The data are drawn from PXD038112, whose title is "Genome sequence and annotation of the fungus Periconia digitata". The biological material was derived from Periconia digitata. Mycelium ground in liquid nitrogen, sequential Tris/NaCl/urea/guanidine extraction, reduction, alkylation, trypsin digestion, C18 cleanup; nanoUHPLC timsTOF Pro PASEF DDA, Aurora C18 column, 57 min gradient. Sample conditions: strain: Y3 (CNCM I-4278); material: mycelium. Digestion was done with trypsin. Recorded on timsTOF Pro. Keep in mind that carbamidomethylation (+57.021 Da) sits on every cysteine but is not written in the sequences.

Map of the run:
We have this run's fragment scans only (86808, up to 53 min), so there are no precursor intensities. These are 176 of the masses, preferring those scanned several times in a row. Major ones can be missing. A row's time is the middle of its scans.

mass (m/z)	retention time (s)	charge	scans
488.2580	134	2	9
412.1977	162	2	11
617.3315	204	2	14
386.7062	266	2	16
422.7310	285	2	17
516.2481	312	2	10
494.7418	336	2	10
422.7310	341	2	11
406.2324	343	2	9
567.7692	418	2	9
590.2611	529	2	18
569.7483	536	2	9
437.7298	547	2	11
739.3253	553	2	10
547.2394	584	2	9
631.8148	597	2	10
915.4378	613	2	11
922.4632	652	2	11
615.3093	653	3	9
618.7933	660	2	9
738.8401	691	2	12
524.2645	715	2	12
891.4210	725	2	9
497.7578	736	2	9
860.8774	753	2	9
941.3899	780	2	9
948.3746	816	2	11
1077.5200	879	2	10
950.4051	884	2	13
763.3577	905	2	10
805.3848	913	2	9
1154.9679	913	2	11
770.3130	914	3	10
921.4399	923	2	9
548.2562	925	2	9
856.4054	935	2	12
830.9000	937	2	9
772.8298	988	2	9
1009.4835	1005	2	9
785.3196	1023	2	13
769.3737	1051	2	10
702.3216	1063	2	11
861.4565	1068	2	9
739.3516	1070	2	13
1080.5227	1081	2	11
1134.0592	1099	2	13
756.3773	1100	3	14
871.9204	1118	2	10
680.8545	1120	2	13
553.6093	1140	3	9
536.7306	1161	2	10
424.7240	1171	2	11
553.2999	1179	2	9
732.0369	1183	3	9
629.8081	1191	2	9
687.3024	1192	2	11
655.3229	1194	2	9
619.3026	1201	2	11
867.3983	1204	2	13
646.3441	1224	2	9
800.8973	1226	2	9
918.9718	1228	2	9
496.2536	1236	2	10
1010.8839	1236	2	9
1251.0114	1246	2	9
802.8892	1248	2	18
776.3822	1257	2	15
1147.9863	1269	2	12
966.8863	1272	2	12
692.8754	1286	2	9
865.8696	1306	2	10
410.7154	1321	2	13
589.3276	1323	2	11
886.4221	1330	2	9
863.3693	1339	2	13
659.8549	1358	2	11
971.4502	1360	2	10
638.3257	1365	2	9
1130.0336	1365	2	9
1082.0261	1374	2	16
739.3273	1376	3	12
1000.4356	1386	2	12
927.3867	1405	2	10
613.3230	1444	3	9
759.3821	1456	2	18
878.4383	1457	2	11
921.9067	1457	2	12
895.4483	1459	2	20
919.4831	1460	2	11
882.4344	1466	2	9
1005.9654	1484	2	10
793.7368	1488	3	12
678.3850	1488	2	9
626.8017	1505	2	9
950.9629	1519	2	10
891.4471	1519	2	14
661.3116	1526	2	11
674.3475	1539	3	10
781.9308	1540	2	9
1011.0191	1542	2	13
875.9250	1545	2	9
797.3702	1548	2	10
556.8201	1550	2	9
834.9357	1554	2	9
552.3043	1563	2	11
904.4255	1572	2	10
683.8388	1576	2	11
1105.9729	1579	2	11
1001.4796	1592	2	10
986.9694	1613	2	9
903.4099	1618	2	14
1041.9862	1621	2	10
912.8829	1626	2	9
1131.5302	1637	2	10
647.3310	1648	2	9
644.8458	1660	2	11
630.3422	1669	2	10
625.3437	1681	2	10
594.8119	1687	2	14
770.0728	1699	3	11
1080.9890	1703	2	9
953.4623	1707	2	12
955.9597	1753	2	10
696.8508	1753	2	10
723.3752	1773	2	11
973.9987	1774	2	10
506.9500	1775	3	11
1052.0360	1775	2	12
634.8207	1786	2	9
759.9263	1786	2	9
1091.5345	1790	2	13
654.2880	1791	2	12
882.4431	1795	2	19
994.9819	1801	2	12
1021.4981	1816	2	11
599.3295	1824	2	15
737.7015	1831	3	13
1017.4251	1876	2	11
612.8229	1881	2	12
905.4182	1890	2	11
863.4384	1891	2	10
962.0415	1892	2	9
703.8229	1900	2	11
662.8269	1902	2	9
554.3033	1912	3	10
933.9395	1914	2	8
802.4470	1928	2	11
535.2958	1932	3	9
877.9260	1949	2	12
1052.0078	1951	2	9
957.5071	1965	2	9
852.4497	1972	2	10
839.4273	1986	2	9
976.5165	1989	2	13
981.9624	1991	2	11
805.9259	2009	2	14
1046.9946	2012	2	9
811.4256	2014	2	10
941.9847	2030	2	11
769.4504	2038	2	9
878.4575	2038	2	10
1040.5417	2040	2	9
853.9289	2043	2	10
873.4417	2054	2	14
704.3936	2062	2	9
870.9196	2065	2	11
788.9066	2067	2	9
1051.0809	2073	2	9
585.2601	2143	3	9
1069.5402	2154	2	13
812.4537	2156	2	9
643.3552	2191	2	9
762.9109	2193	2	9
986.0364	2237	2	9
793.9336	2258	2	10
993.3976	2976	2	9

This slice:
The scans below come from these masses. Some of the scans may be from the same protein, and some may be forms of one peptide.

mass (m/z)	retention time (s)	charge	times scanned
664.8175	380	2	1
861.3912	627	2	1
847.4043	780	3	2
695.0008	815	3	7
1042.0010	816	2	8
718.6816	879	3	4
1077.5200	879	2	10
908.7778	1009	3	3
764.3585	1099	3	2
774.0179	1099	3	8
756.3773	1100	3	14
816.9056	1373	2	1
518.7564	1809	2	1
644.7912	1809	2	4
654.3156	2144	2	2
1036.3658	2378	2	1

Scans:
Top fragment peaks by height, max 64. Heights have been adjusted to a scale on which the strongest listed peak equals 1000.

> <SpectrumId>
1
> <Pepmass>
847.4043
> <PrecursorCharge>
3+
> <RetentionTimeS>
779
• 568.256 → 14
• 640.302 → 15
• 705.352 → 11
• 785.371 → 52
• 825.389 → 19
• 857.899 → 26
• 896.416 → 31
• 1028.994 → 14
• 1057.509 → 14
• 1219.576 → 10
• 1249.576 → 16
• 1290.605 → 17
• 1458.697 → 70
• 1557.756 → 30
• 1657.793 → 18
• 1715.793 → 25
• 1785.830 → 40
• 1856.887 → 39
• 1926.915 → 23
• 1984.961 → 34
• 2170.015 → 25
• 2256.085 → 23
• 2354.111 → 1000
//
Peptide matches:
- SVPSGGAGAAAGGAAPAAGGAAEETKAEEK (prob. 0.90)
Fragment matches:
  785.37 y28 3+
  857.90 y19 2+
  1219.58 y12
  1290.61 y13
  1458.70 y15
  1657.79 y18
  1785.83 y20
  1856.89 y21
  1984.96 y23
  2170.02 y26
  2354.11 y28

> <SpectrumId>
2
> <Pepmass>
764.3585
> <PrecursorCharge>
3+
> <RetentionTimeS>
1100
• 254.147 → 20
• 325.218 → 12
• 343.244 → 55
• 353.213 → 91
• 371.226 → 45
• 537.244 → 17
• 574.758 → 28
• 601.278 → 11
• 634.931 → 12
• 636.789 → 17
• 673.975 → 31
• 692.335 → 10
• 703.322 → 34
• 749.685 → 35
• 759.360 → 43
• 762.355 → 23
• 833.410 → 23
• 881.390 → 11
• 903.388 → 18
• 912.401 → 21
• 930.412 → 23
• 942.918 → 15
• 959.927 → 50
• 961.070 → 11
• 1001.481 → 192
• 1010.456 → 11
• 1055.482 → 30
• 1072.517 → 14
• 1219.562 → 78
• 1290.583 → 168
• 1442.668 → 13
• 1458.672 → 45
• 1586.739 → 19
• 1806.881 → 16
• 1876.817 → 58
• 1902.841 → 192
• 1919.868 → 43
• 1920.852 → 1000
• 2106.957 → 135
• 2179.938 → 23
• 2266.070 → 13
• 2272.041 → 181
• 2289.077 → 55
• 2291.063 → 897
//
Peptide matches: unassigned

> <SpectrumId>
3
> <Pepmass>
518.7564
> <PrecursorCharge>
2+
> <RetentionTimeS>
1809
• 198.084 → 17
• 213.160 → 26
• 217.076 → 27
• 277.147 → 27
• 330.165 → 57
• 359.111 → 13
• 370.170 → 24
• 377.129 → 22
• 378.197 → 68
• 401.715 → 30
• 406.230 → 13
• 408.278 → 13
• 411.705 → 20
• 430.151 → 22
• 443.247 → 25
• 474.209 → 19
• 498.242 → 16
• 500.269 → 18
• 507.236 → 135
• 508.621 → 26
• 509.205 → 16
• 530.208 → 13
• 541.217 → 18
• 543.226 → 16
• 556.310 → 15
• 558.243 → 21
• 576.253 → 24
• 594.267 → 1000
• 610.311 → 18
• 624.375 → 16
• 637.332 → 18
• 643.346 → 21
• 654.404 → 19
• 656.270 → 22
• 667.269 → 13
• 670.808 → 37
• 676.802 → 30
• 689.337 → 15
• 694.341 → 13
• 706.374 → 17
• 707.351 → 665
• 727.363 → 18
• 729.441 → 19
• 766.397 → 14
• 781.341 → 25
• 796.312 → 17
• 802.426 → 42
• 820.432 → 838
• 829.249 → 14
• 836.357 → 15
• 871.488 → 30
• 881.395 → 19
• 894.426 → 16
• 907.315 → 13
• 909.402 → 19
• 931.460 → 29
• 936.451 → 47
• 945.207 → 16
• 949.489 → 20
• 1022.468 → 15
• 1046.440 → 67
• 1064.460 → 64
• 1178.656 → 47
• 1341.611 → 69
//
Peptide matches:
- SELISEGSSK (prob. 0.99)
Fragment matches:
  217.08 b2
  330.17 b3
  378.20 y4
  401.72 y8-H2O 2+
  443.25 b4
  507.24 y5
  576.25 y6-H2O
  594.27 y6
  689.34 y7-H2O
  707.35 y7
  802.43 y8-H2O
  820.43 y8
  931.46 y9-H2O
  949.49 y9

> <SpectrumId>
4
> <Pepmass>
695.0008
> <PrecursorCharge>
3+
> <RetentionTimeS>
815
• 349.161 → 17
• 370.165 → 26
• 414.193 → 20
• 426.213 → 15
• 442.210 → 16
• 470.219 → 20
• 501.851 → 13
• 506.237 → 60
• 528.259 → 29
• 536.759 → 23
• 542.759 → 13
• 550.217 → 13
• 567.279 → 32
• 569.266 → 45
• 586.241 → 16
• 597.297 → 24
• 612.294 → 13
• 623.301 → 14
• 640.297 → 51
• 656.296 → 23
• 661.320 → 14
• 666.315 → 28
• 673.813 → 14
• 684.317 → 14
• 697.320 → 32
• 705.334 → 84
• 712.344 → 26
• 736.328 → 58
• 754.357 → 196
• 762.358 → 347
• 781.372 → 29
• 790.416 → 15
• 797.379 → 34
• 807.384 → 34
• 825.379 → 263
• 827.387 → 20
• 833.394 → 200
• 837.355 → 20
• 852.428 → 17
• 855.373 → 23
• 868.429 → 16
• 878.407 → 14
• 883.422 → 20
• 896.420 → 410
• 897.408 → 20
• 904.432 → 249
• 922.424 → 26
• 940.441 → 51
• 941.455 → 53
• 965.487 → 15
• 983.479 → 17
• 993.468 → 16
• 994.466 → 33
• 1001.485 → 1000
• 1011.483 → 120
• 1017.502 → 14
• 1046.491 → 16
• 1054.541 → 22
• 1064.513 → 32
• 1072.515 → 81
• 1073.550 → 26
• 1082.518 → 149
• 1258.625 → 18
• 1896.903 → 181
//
Against scan 1, the neutral mass is about 457.21 Da lighter. Shifted by that mass: that scan's y12 to 762.36 (y8 here), y13 to 833.39 (y9 here), y15 to 1001.49 (y11 here), y28 to 1896.90 (y24 here).
Peptide matches:
- SVPSGGAGAAAGGAAPAAGGAAEETK (prob. 0.90)
Fragment matches:
  506.24 y4
  536.76 y12 2+
  666.32 b9-H2O
  684.32 b9
  705.33 y7
  762.36 y8
  833.39 y9
  883.42 b12
  904.43 y10
  922.42 b13-H2O
  940.44 b13
  983.48 y11-H2O
  993.47 b14-H2O
  1001.49 y11
  1011.48 b14
  1064.51 b15-H2O
  1072.52 y12
  1082.52 b15
  1896.90 y24

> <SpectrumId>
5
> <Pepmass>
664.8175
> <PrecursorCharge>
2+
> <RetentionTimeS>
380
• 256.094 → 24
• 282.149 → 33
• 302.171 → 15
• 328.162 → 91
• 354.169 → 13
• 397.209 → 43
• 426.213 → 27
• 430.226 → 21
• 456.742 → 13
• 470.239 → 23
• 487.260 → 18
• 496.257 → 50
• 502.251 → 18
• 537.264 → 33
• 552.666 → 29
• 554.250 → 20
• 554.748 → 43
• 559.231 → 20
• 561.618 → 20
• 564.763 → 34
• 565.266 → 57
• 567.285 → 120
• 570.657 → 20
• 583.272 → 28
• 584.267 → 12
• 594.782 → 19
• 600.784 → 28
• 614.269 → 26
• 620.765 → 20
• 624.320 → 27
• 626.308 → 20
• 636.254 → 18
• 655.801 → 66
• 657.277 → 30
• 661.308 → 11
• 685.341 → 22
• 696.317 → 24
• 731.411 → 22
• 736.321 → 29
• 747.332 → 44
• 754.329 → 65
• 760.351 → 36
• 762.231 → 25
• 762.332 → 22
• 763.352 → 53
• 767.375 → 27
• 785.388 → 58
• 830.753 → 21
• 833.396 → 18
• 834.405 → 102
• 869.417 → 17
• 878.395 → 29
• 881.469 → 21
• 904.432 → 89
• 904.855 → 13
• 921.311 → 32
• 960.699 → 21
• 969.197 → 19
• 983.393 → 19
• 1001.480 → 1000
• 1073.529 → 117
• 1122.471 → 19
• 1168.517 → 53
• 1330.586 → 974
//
Peptide matches:
- AGGAAPAAGGAAEETK (prob. 0.50)
Fragment matches:
  328.16 b5
  496.26 b7
  567.29 b8
  624.32 b9
  833.40 y9
  904.43 y10
  1001.48 y11

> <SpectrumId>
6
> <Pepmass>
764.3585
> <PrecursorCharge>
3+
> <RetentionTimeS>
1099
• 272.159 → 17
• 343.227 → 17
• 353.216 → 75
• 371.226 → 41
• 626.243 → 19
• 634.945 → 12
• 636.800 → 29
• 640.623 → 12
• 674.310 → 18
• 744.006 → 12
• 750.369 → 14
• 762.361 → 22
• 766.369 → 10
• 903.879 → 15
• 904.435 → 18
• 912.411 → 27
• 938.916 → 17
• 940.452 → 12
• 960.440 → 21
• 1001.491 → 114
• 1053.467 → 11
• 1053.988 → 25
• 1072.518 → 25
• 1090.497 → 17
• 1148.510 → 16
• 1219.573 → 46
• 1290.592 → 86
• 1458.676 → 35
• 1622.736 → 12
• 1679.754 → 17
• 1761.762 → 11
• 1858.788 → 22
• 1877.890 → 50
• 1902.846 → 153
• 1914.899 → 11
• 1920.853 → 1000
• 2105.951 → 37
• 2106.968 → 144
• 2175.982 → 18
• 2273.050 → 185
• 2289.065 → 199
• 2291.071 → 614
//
Peptide matches: no confident match

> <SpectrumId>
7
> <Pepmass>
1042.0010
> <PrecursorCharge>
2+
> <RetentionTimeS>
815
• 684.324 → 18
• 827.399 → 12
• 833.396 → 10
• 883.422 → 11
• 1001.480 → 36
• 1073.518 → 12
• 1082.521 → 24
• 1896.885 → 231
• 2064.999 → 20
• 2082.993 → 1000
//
The same neutral mass as scan 4, in a different charge state and at about the same time. Recurring here: scan 4's b9, b12, b15, y9, y11 and y24.
Peptide matches:
- SVPSGGAGAAAGGAAPAAGGAAEETK (prob. 0.60)
Fragment matches:
  684.32 b9
  833.40 y9
  883.42 b12
  1001.48 y11
  1082.52 b15
  1896.89 y24
  2082.99 parent

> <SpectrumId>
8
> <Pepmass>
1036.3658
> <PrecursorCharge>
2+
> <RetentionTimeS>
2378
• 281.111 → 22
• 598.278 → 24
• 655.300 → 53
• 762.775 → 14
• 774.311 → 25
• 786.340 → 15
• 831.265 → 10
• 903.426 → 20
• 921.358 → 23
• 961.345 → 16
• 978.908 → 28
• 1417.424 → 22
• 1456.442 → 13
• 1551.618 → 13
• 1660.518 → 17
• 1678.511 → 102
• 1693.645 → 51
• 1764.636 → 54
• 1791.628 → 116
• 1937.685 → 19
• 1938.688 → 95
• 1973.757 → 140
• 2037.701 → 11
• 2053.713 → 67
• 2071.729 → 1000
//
Peptide matches:
- EEEKEES(+79.97)DDDMGFGLFD (prob. 0.85)
Fragment matches:
  281.11 y2
  598.28 y5
  655.30 y6
  774.31 b6
  786.34 y7
  831.27 b14-NH3 2+
  961.35 b16-NH3 2+
  1417.42 b11
  1456.44 b12-H2O
  1660.52 b14-H2O
  1678.51 b14
  1693.65 b15-H3PO4
  1791.63 b15
  1938.69 b16
  2071.73 parent

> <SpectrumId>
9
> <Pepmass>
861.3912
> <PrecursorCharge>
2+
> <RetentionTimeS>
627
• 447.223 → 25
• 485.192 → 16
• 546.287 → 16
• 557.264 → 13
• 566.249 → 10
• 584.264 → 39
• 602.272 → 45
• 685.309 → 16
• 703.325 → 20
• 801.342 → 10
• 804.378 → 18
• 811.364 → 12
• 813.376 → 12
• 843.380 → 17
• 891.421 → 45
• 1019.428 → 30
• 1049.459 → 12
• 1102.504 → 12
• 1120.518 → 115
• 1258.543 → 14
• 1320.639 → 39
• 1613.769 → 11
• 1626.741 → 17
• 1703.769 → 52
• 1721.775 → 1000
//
Peptide matches:
- ESGQTVTQSEEVQGSR (prob. 0.90)
Fragment matches:
  447.22 y4
  485.19 b5-H2O
  584.26 b6-H2O
  602.27 b6
  685.31 b7-H2O
  703.33 b7
  804.38 y7
  813.38 b8-H2O
  891.42 y8
  1102.50 y10-H2O
  1120.52 y10
  1258.54 b12-NH3
  1320.64 y12
  1721.78 parent

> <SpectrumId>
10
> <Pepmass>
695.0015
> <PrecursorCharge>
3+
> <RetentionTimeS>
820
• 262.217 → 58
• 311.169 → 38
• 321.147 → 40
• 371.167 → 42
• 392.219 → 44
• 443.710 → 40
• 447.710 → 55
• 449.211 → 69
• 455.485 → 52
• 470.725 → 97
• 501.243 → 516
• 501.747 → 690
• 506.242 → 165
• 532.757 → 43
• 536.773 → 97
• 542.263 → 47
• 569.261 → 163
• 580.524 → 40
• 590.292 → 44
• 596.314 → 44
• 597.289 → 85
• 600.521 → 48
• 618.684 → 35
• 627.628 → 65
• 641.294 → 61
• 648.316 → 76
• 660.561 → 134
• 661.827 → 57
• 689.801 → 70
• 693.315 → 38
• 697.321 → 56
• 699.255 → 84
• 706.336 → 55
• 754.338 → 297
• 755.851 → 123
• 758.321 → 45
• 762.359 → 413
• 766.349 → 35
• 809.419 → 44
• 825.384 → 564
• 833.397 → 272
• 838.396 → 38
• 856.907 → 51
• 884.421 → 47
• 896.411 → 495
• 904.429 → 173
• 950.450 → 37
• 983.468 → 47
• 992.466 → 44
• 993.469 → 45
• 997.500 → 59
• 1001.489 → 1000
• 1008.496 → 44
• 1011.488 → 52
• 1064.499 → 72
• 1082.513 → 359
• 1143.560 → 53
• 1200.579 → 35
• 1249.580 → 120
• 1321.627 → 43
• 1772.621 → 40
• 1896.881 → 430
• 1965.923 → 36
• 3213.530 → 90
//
Same precursor as scan 4 and at about the same time. The peaks in common include that scan's b14, b15, y4, y8, y9, y10, y11 and y24.
Peptide matches:
- SVPSGGAGAAAGGAAPAAGGAAEETK (prob. 0.90)
Fragment matches:
  311.17 internal-AAPA
  443.71 y10-H2O 2+
  501.24 y11 2+
  506.24 y4
  536.77 y12 2+
  648.32 y6
  755.85 y19-NH3 2+
  762.36 y8
  833.40 y9
  856.91 y22 2+
  904.43 y10
  983.47 y11-H2O
  993.47 b14-H2O
  1001.49 y11
  1011.49 b14
  1064.50 b15-H2O
  1082.51 b15
  1143.56 y13
  1200.58 y14
  1321.63 b18
  1896.88 y24

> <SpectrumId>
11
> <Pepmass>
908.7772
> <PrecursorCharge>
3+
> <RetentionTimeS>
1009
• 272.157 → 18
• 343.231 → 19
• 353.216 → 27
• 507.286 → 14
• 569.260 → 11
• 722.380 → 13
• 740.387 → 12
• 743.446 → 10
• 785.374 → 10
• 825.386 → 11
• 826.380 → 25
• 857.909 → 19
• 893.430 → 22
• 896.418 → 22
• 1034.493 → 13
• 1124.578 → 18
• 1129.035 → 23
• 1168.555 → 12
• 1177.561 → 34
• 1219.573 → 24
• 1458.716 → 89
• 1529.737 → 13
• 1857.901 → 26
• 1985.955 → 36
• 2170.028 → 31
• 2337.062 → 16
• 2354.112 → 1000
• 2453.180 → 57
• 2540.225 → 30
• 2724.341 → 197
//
Relative to scan 1, this peptide measures about 184.12 Da heavier. Shared peaks include that scan's y12, y15, y19 2+, y26 and y28.
Peptide matches:
- LASVPSGGAGAAAGGAAPAAGGAAEETKAEEK (prob. 0.90)
Fragment matches:
  272.16 b3
  353.22 b4-H2O
  722.38 b9-H2O
  740.39 b9
  857.91 y19 2+
  893.43 y20 2+
  1034.49 y9
  1129.04 y27 2+
  1168.56 y28-H2O 2+
  1177.56 y28 2+
  1219.57 y12
  1458.72 y15
  1529.74 y16
  2170.03 y26
  2337.06 y28-NH3
  2354.11 y28
  2453.18 y29
  2540.23 y30
  2724.34 parent

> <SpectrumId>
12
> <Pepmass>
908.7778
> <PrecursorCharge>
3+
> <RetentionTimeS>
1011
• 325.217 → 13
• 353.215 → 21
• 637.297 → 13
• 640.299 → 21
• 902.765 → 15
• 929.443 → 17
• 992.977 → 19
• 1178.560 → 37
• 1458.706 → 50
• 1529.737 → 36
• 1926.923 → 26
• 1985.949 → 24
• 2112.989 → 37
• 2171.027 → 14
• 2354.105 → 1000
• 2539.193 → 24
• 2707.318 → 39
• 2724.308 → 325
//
Same precursor as scan 11 and at about the same time. Shared peaks include scan 11's y15, y16 and y28.
Peptide matches:
- LASVPSGGAGAAAGGAAPAAGGAAEETKAEEK (prob. 0.60)
Fragment matches:
  353.22 b4-H2O
  637.30 y13-NH3 2+
  992.98 y23 2+
  1458.71 y15
  1529.74 y16
  2112.99 y25
  2354.11 y28

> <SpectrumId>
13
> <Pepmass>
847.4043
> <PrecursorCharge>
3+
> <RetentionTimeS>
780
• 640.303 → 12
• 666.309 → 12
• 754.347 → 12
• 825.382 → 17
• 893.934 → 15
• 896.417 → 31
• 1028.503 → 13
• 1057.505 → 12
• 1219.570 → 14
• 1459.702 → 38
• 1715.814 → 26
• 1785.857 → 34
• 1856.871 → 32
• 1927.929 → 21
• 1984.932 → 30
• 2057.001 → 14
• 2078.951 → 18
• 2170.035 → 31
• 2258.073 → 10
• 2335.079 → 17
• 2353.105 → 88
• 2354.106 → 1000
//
Same precursor as scan 1 and at about the same time. Shared peaks include that scan's y12, y20, y21, y23, y26 and y28.
Peptide matches:
- SVPSGGAGAAAGGAAPAAGGAAEETKAEEK (prob. 0.90)
Fragment matches:
  666.31 b9-H2O
  1028.50 y24 2+
  1219.57 y12
  1785.86 y20
  1856.87 y21
  1927.93 y22
  1984.93 y23
  2170.04 y26
  2354.11 y28

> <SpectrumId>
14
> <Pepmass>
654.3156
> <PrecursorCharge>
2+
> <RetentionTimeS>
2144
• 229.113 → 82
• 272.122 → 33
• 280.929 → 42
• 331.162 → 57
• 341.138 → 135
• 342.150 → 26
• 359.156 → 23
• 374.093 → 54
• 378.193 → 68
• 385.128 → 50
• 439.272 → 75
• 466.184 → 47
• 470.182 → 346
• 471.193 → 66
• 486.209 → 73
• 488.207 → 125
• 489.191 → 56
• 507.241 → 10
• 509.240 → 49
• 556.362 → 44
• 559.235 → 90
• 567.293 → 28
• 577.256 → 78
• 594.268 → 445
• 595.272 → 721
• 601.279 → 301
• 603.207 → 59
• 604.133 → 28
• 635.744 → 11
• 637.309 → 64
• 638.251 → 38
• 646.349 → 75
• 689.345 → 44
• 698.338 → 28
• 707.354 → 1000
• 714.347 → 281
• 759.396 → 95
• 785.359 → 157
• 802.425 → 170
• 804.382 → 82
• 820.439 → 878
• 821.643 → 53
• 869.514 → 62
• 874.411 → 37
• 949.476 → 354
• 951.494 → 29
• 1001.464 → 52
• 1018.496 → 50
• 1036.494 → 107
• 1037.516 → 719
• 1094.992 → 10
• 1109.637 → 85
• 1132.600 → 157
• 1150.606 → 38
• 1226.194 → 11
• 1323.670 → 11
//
Peptide matches: no reliable match

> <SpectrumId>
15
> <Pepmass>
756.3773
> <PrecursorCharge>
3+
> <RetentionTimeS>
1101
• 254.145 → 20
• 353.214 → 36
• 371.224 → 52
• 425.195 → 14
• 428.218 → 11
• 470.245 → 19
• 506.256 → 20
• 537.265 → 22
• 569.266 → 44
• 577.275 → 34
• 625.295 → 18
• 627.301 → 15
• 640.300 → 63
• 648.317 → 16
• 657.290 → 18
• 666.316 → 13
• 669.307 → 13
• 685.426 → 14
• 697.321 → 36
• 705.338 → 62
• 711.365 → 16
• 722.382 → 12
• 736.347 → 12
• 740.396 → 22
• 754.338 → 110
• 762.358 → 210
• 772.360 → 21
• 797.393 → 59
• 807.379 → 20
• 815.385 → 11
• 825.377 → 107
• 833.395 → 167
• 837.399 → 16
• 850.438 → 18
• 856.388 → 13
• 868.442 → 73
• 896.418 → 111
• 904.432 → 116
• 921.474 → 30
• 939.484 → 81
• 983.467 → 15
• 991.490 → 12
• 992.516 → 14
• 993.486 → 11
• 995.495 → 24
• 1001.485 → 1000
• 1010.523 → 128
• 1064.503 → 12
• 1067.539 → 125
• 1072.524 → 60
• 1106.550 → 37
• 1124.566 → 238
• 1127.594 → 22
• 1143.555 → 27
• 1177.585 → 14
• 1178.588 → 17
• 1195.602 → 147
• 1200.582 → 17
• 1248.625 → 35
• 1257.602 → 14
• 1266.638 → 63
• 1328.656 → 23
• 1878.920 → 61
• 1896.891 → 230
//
Relative to scan 10, the neutral mass is about 184.13 Da heavier. Shared peaks include that scan's y6, y8, y9, y10, y11, y13, y14 and y24. Shifted by that mass: scan 10's b14 to 1195.60 (b16 here), b15 to 1266.64 (b17 here).
Peptide matches:
- LASVPSGGAGAAAGGAAPAAGGAAEETK (prob. 0.99)
Fragment matches:
  254.15 b3-H2O
  353.21 b4-H2O
  371.22 b4
  577.28 y5
  648.32 y6
  705.34 y7
  722.38 b9-H2O
  740.40 b9
  762.36 y8
  815.39 y9-H2O
  833.40 y9
  850.44 b11-H2O
  868.44 b11
  904.43 y10
  921.47 b12-H2O
  939.48 b12
  983.47 y11-H2O
  992.52 b13-H2O
  1001.49 y11
  1010.52 b13
  1067.54 b14
  1072.52 y12
  1106.55 b15-H2O
  1124.57 b15
  1143.56 y13
  1177.59 b16-H2O
  1178.59 b16-H2O 13C
  1195.60 b16
  1200.58 y14
  1248.63 b17-H2O
  1257.60 y15
  1266.64 b17
  1896.89 y24

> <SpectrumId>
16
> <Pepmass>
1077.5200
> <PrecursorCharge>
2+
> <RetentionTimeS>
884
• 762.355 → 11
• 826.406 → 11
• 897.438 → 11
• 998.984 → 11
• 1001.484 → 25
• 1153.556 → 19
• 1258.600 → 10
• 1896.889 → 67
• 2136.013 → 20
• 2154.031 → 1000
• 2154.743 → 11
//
Relative to scan 10, this peptide measures about 71.04 Da heavier. The peaks in common include scan 10's y8, y11 and y24. Moved by the same mass: scan 10's b15 to 1153.56 (b16 here).
Peptide matches:
- ASVPSGGAGAAAGGAAPAAGGAAEETK (prob. 0.60)
Fragment matches:
  762.36 y8
  826.41 b11
  897.44 b12
  1001.48 y11
  1153.56 b16
  1896.89 y24
  2154.03 parent

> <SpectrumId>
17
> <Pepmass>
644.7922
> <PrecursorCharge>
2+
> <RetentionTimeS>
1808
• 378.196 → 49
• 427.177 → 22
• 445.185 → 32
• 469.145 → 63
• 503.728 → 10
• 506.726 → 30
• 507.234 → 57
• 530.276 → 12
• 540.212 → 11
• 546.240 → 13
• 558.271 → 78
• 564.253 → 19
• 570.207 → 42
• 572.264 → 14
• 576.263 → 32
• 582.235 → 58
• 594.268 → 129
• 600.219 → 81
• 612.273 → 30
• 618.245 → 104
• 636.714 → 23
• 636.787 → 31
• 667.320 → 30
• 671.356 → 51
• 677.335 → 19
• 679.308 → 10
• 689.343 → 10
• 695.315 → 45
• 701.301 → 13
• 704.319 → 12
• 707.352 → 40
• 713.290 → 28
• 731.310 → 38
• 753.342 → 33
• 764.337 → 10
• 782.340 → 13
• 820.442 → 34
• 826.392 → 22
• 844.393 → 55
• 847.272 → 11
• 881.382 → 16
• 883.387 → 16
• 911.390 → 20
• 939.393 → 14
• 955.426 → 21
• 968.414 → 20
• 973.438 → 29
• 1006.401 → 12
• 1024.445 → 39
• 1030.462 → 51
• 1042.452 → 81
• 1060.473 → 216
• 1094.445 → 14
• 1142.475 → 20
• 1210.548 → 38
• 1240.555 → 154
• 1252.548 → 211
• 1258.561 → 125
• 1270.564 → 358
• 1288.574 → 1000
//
Against scan 3, this peptide measures about 252.07 Da heavier. Shared peaks include scan 3's y4, y5, y6, y7 and y8. Moved by the same mass: scan 3's b2 to 469.15 (b4 here), b3 to 582.24 (b5 here), b4 to 695.32 (b6 here).
Peptide matches:
- DISELISEGSSK, carrying an aluminium ion in place of three protons (+23.958 Da) at an undetermined site (prob. 0.90)
Fragment matches:
  378.20 y4
  469.15 b4
  507.23 y5
  576.26 y6-H2O
  582.24 b5
  594.27 y6
  667.32 a6
  689.34 y7-H2O
  695.32 b6
  707.35 y7
  764.34 b7-H2O
  782.34 b7
  820.44 y8
  911.39 b8
  955.43 y9-H2O
  968.41 b9
  973.44 y9
  1042.45 y10-H2O
  1060.47 y10
  1142.48 b11
  1288.57 parent

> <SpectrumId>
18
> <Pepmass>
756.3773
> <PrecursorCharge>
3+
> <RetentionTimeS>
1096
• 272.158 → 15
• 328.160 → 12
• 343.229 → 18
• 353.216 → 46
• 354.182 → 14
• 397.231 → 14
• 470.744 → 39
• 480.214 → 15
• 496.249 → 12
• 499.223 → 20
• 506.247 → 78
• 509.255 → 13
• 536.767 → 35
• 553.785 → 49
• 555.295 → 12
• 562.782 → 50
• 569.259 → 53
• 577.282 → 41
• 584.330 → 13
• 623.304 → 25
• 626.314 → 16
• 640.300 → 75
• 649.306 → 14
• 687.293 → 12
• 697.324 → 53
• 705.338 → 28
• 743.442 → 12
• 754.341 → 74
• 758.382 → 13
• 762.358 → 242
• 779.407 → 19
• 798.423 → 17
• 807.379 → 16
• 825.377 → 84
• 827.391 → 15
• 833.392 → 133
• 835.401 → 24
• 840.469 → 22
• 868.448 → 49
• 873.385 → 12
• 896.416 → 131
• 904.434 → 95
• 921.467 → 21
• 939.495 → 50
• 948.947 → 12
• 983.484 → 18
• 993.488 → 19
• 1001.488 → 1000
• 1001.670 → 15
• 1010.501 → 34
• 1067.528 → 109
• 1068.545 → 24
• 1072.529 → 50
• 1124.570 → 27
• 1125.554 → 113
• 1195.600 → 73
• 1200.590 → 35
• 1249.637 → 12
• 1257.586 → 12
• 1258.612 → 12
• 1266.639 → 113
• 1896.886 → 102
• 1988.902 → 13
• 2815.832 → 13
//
Same precursor as scan 15 and at about the same time. Shared peaks include scan 15's y8, y9, y10, y11, y12, y14, y15 and y24.
Peptide matches:
- LASVPSGGAGAAAGGAAPAAGGAAEETK (prob. 0.99)
Fragment matches:
  272.16 b3
  353.22 b4-H2O
  506.25 y4
  536.77 y12 2+
  577.28 y5
  705.34 y7
  762.36 y8
  779.41 b10-H2O
  833.39 y9
  868.45 b11
  904.43 y10
  921.47 b12-H2O
  939.50 b12
  948.95 y24 2+
  983.48 y11-H2O
  1001.49 y11
  1067.53 b14
  1072.53 y12
  1124.57 b15
  1125.55 y13-H2O
  1195.60 b16
  1200.59 y14
  1257.59 y15
  1266.64 b17
  1896.89 y24

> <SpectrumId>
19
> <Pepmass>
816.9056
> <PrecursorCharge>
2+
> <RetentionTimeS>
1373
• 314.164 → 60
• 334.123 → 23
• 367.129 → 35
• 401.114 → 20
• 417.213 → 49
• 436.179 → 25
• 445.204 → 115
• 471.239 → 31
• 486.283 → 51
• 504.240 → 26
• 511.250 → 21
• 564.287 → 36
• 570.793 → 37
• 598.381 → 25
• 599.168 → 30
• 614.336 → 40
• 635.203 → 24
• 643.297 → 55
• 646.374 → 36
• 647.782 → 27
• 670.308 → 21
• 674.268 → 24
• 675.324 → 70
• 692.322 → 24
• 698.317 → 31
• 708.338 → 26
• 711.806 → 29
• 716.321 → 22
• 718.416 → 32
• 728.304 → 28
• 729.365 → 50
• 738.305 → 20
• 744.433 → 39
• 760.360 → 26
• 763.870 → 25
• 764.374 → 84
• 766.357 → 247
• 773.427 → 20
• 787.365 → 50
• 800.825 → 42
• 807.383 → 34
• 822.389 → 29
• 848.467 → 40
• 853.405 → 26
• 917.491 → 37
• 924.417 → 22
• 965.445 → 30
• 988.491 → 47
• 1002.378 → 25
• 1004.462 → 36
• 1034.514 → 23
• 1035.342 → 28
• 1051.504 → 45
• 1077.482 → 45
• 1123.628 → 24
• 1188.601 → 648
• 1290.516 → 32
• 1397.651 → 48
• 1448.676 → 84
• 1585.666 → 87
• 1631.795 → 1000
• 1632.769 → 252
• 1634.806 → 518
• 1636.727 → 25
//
Peptide matches:
- LAMEPSSAEAPSTTLK (prob. 0.90)
Fragment matches:
  417.21 a4
  445.20 b4
  646.37 y6
  698.32 b7-H2O
  716.32 b7
  760.36 y15 2+
  787.37 b8
  917.49 y9
  1188.60 y12
  1448.68 y14

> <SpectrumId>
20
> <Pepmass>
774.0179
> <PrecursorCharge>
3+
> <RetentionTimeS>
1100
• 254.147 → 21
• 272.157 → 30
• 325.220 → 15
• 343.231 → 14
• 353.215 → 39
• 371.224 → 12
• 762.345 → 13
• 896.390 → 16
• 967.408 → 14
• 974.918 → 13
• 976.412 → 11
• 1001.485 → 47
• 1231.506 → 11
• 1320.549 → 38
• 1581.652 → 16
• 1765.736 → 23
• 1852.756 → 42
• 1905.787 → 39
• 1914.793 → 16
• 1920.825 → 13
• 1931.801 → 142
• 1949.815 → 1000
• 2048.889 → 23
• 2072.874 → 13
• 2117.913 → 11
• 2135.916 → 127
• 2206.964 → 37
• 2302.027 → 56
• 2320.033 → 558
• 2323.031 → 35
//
Peptide matches:
- LASVPSGGAGAAAGGAAPAAGGAAEETK, carrying an iron(III) ion in place of three protons (+52.911 Da) at an undetermined site (prob. 0.40)
Fragment matches:
  254.15 b3-H2O
  272.16 b3
  343.23 a4
  353.22 b4-H2O
  371.22 b4
  1765.74 y22
  1852.76 y23
  1931.80 y24-H2O
  1949.82 y24
  2048.89 y25
  2072.87 b26
  2117.91 y26-H2O
  2135.92 y26
  2206.96 y27
  2320.03 parent

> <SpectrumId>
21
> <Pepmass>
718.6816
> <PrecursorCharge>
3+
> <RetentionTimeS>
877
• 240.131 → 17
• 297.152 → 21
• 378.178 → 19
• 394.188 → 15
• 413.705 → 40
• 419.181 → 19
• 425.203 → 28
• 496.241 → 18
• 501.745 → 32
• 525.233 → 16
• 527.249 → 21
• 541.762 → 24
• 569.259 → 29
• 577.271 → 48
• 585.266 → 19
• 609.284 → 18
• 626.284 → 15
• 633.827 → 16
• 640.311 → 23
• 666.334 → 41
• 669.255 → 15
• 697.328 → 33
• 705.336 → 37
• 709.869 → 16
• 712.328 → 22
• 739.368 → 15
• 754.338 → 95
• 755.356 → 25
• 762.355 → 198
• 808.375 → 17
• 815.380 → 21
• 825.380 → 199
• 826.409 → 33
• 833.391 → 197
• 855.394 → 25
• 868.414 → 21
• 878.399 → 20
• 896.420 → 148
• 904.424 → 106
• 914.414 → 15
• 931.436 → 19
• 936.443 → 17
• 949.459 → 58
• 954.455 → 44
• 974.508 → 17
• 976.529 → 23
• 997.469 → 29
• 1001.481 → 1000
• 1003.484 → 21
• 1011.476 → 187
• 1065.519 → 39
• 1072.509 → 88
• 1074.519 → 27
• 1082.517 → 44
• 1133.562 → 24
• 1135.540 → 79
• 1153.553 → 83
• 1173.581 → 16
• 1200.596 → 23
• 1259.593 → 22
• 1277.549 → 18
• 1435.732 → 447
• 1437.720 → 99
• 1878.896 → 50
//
Relative to scan 10, the neutral mass is about 71.04 Da heavier. Shared peaks include scan 10's y8, y9, y10, y11 and y14. Shifted by that mass: that scan's b14 to 1082.52 (b15 here), b15 to 1153.55 (b16 here), y4 to 577.27 (y5 here).
Peptide matches:
- ASVPSGGAGAAAGGAAPAAGGAAEETK (prob. 0.90)
Fragment matches:
  240.13 b3-H2O
  297.15 internal-GAAP
  577.27 y5
  609.28 b8-H2O
  705.34 y7
  755.36 b10
  762.36 y8
  808.38 b11-H2O
  815.38 y9-H2O
  826.41 b11
  833.39 y9
  904.42 y10
  936.44 b13-H2O
  954.46 b13
  1001.48 y11
  1011.48 b14
  1072.51 y12
  1082.52 b15
  1135.54 b16-H2O
  1153.55 b16
  1200.60 y14
  1878.90 y24-H2O

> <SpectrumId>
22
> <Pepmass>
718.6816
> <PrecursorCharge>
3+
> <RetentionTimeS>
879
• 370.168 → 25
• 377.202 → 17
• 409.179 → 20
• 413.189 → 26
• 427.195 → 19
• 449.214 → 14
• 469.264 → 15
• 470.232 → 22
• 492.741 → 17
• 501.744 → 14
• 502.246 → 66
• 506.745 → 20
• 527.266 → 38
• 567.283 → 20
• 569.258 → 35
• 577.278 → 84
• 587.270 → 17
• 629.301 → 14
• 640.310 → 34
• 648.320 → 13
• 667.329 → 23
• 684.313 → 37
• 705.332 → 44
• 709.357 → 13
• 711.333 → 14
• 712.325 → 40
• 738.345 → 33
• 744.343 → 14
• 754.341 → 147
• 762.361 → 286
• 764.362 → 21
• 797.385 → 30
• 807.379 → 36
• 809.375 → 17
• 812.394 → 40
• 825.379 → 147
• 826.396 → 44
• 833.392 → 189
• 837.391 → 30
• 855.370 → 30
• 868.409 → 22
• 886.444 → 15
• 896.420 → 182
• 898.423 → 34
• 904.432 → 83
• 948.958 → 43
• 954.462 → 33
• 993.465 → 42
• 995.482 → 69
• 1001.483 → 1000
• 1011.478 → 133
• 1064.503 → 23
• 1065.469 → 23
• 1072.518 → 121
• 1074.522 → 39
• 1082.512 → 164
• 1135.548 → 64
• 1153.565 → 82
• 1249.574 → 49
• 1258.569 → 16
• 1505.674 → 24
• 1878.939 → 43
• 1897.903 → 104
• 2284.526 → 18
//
The same precursor as scan 21 and at about the same time. The peaks in common include that scan's b16, y5, y7, y8, y9, y10, y11 and y12.
Peptide matches:
- ASVPSGGAGAAAGGAAPAAGGAAEETK (prob. 0.99)
Fragment matches:
  370.17 internal-PSGGA
  377.20 y3
  492.74 y11-NH3 2+
  577.28 y5
  629.30 y15 2+
  648.32 y6
  684.31 b9
  705.33 y7
  744.34 y8-H2O
  762.36 y8
  764.36 y19 2+
  826.40 b11
  833.39 y9
  904.43 y10
  948.96 y24 2+
  954.46 b13
  993.47 b14-H2O
  1001.48 y11
  1011.48 b14
  1064.50 b15-H2O
  1072.52 y12
  1082.51 b15
  1135.55 b16-H2O
  1153.57 b16

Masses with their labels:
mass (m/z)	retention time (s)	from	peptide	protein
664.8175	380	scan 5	AGGAAPAAGGAAEETK (only a guess)	60S acidic ribosomal protein P2 (A0A9W4U5P8), if the peptide is right
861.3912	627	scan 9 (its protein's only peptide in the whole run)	ESGQTVTQSEEVQGSR	Uncharacterized protein (A0A9W4XRA7) (rests on one peptide)
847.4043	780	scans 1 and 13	SVPSGGAGAAAGGAAPAAGGAAEETKAEEK	60S acidic ribosomal protein P2 (A0A9W4U5P8)
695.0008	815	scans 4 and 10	SVPSGGAGAAAGGAAPAAGGAAEETK	60S acidic ribosomal protein P2 (A0A9W4U5P8)
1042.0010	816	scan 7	SVPSGGAGAAAGGAAPAAGGAAEETK (uncertain)	60S acidic ribosomal protein P2 (A0A9W4U5P8), if the peptide is right
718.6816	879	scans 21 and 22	ASVPSGGAGAAAGGAAPAAGGAAEETK	60S acidic ribosomal protein P2 (A0A9W4U5P8)
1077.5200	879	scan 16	ASVPSGGAGAAAGGAAPAAGGAAEETK (uncertain)	60S acidic ribosomal protein P2 (A0A9W4U5P8), if the peptide is right
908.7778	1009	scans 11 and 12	LASVPSGGAGAAAGGAAPAAGGAAEETKAEEK	60S acidic ribosomal protein P2 (A0A9W4U5P8)
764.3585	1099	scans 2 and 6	not assigned	-
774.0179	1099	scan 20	LASVPSGGAGAAAGGAAPAAGGAAEETK with an iron(III) ion in place of three protons (+52.911 Da); the site is not settled (only a guess)	60S acidic ribosomal protein P2 (A0A9W4U5P8), if the peptide is right
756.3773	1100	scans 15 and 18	LASVPSGGAGAAAGGAAPAAGGAAEETK	60S acidic ribosomal protein P2 (A0A9W4U5P8)
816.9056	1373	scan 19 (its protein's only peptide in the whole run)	LAMEPSSAEAPSTTLK	Uncharacterized protein (A0A9W4U7S8) (rests on one peptide)
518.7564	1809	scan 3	SELISEGSSK	60S acidic ribosomal protein P2 (A0A9W4U5P8)
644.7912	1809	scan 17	DISELISEGSSK and an aluminium ion in place of three protons (+23.958 Da), position not fixed by the fragments	60S acidic ribosomal protein P2 (A0A9W4U5P8)
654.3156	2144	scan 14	not assigned	-
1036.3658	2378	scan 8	EEEKEES(+79.97)DDDMGFGLFD	60S acidic ribosomal protein P2 (A0A9W4U5P8)

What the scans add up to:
- Scans 1, 3, 4, 8, 10, 11, 13, 15, 17, 18, 21 and 22: 8 peptides of 60S acidic ribosomal protein P2 (PDIGIT_LOCUS2329, A0A9W4U5P8). These scans cover residues 50-110 of its 110 residues. Scans 5, 7, 12, 16 and 20 may belong here too.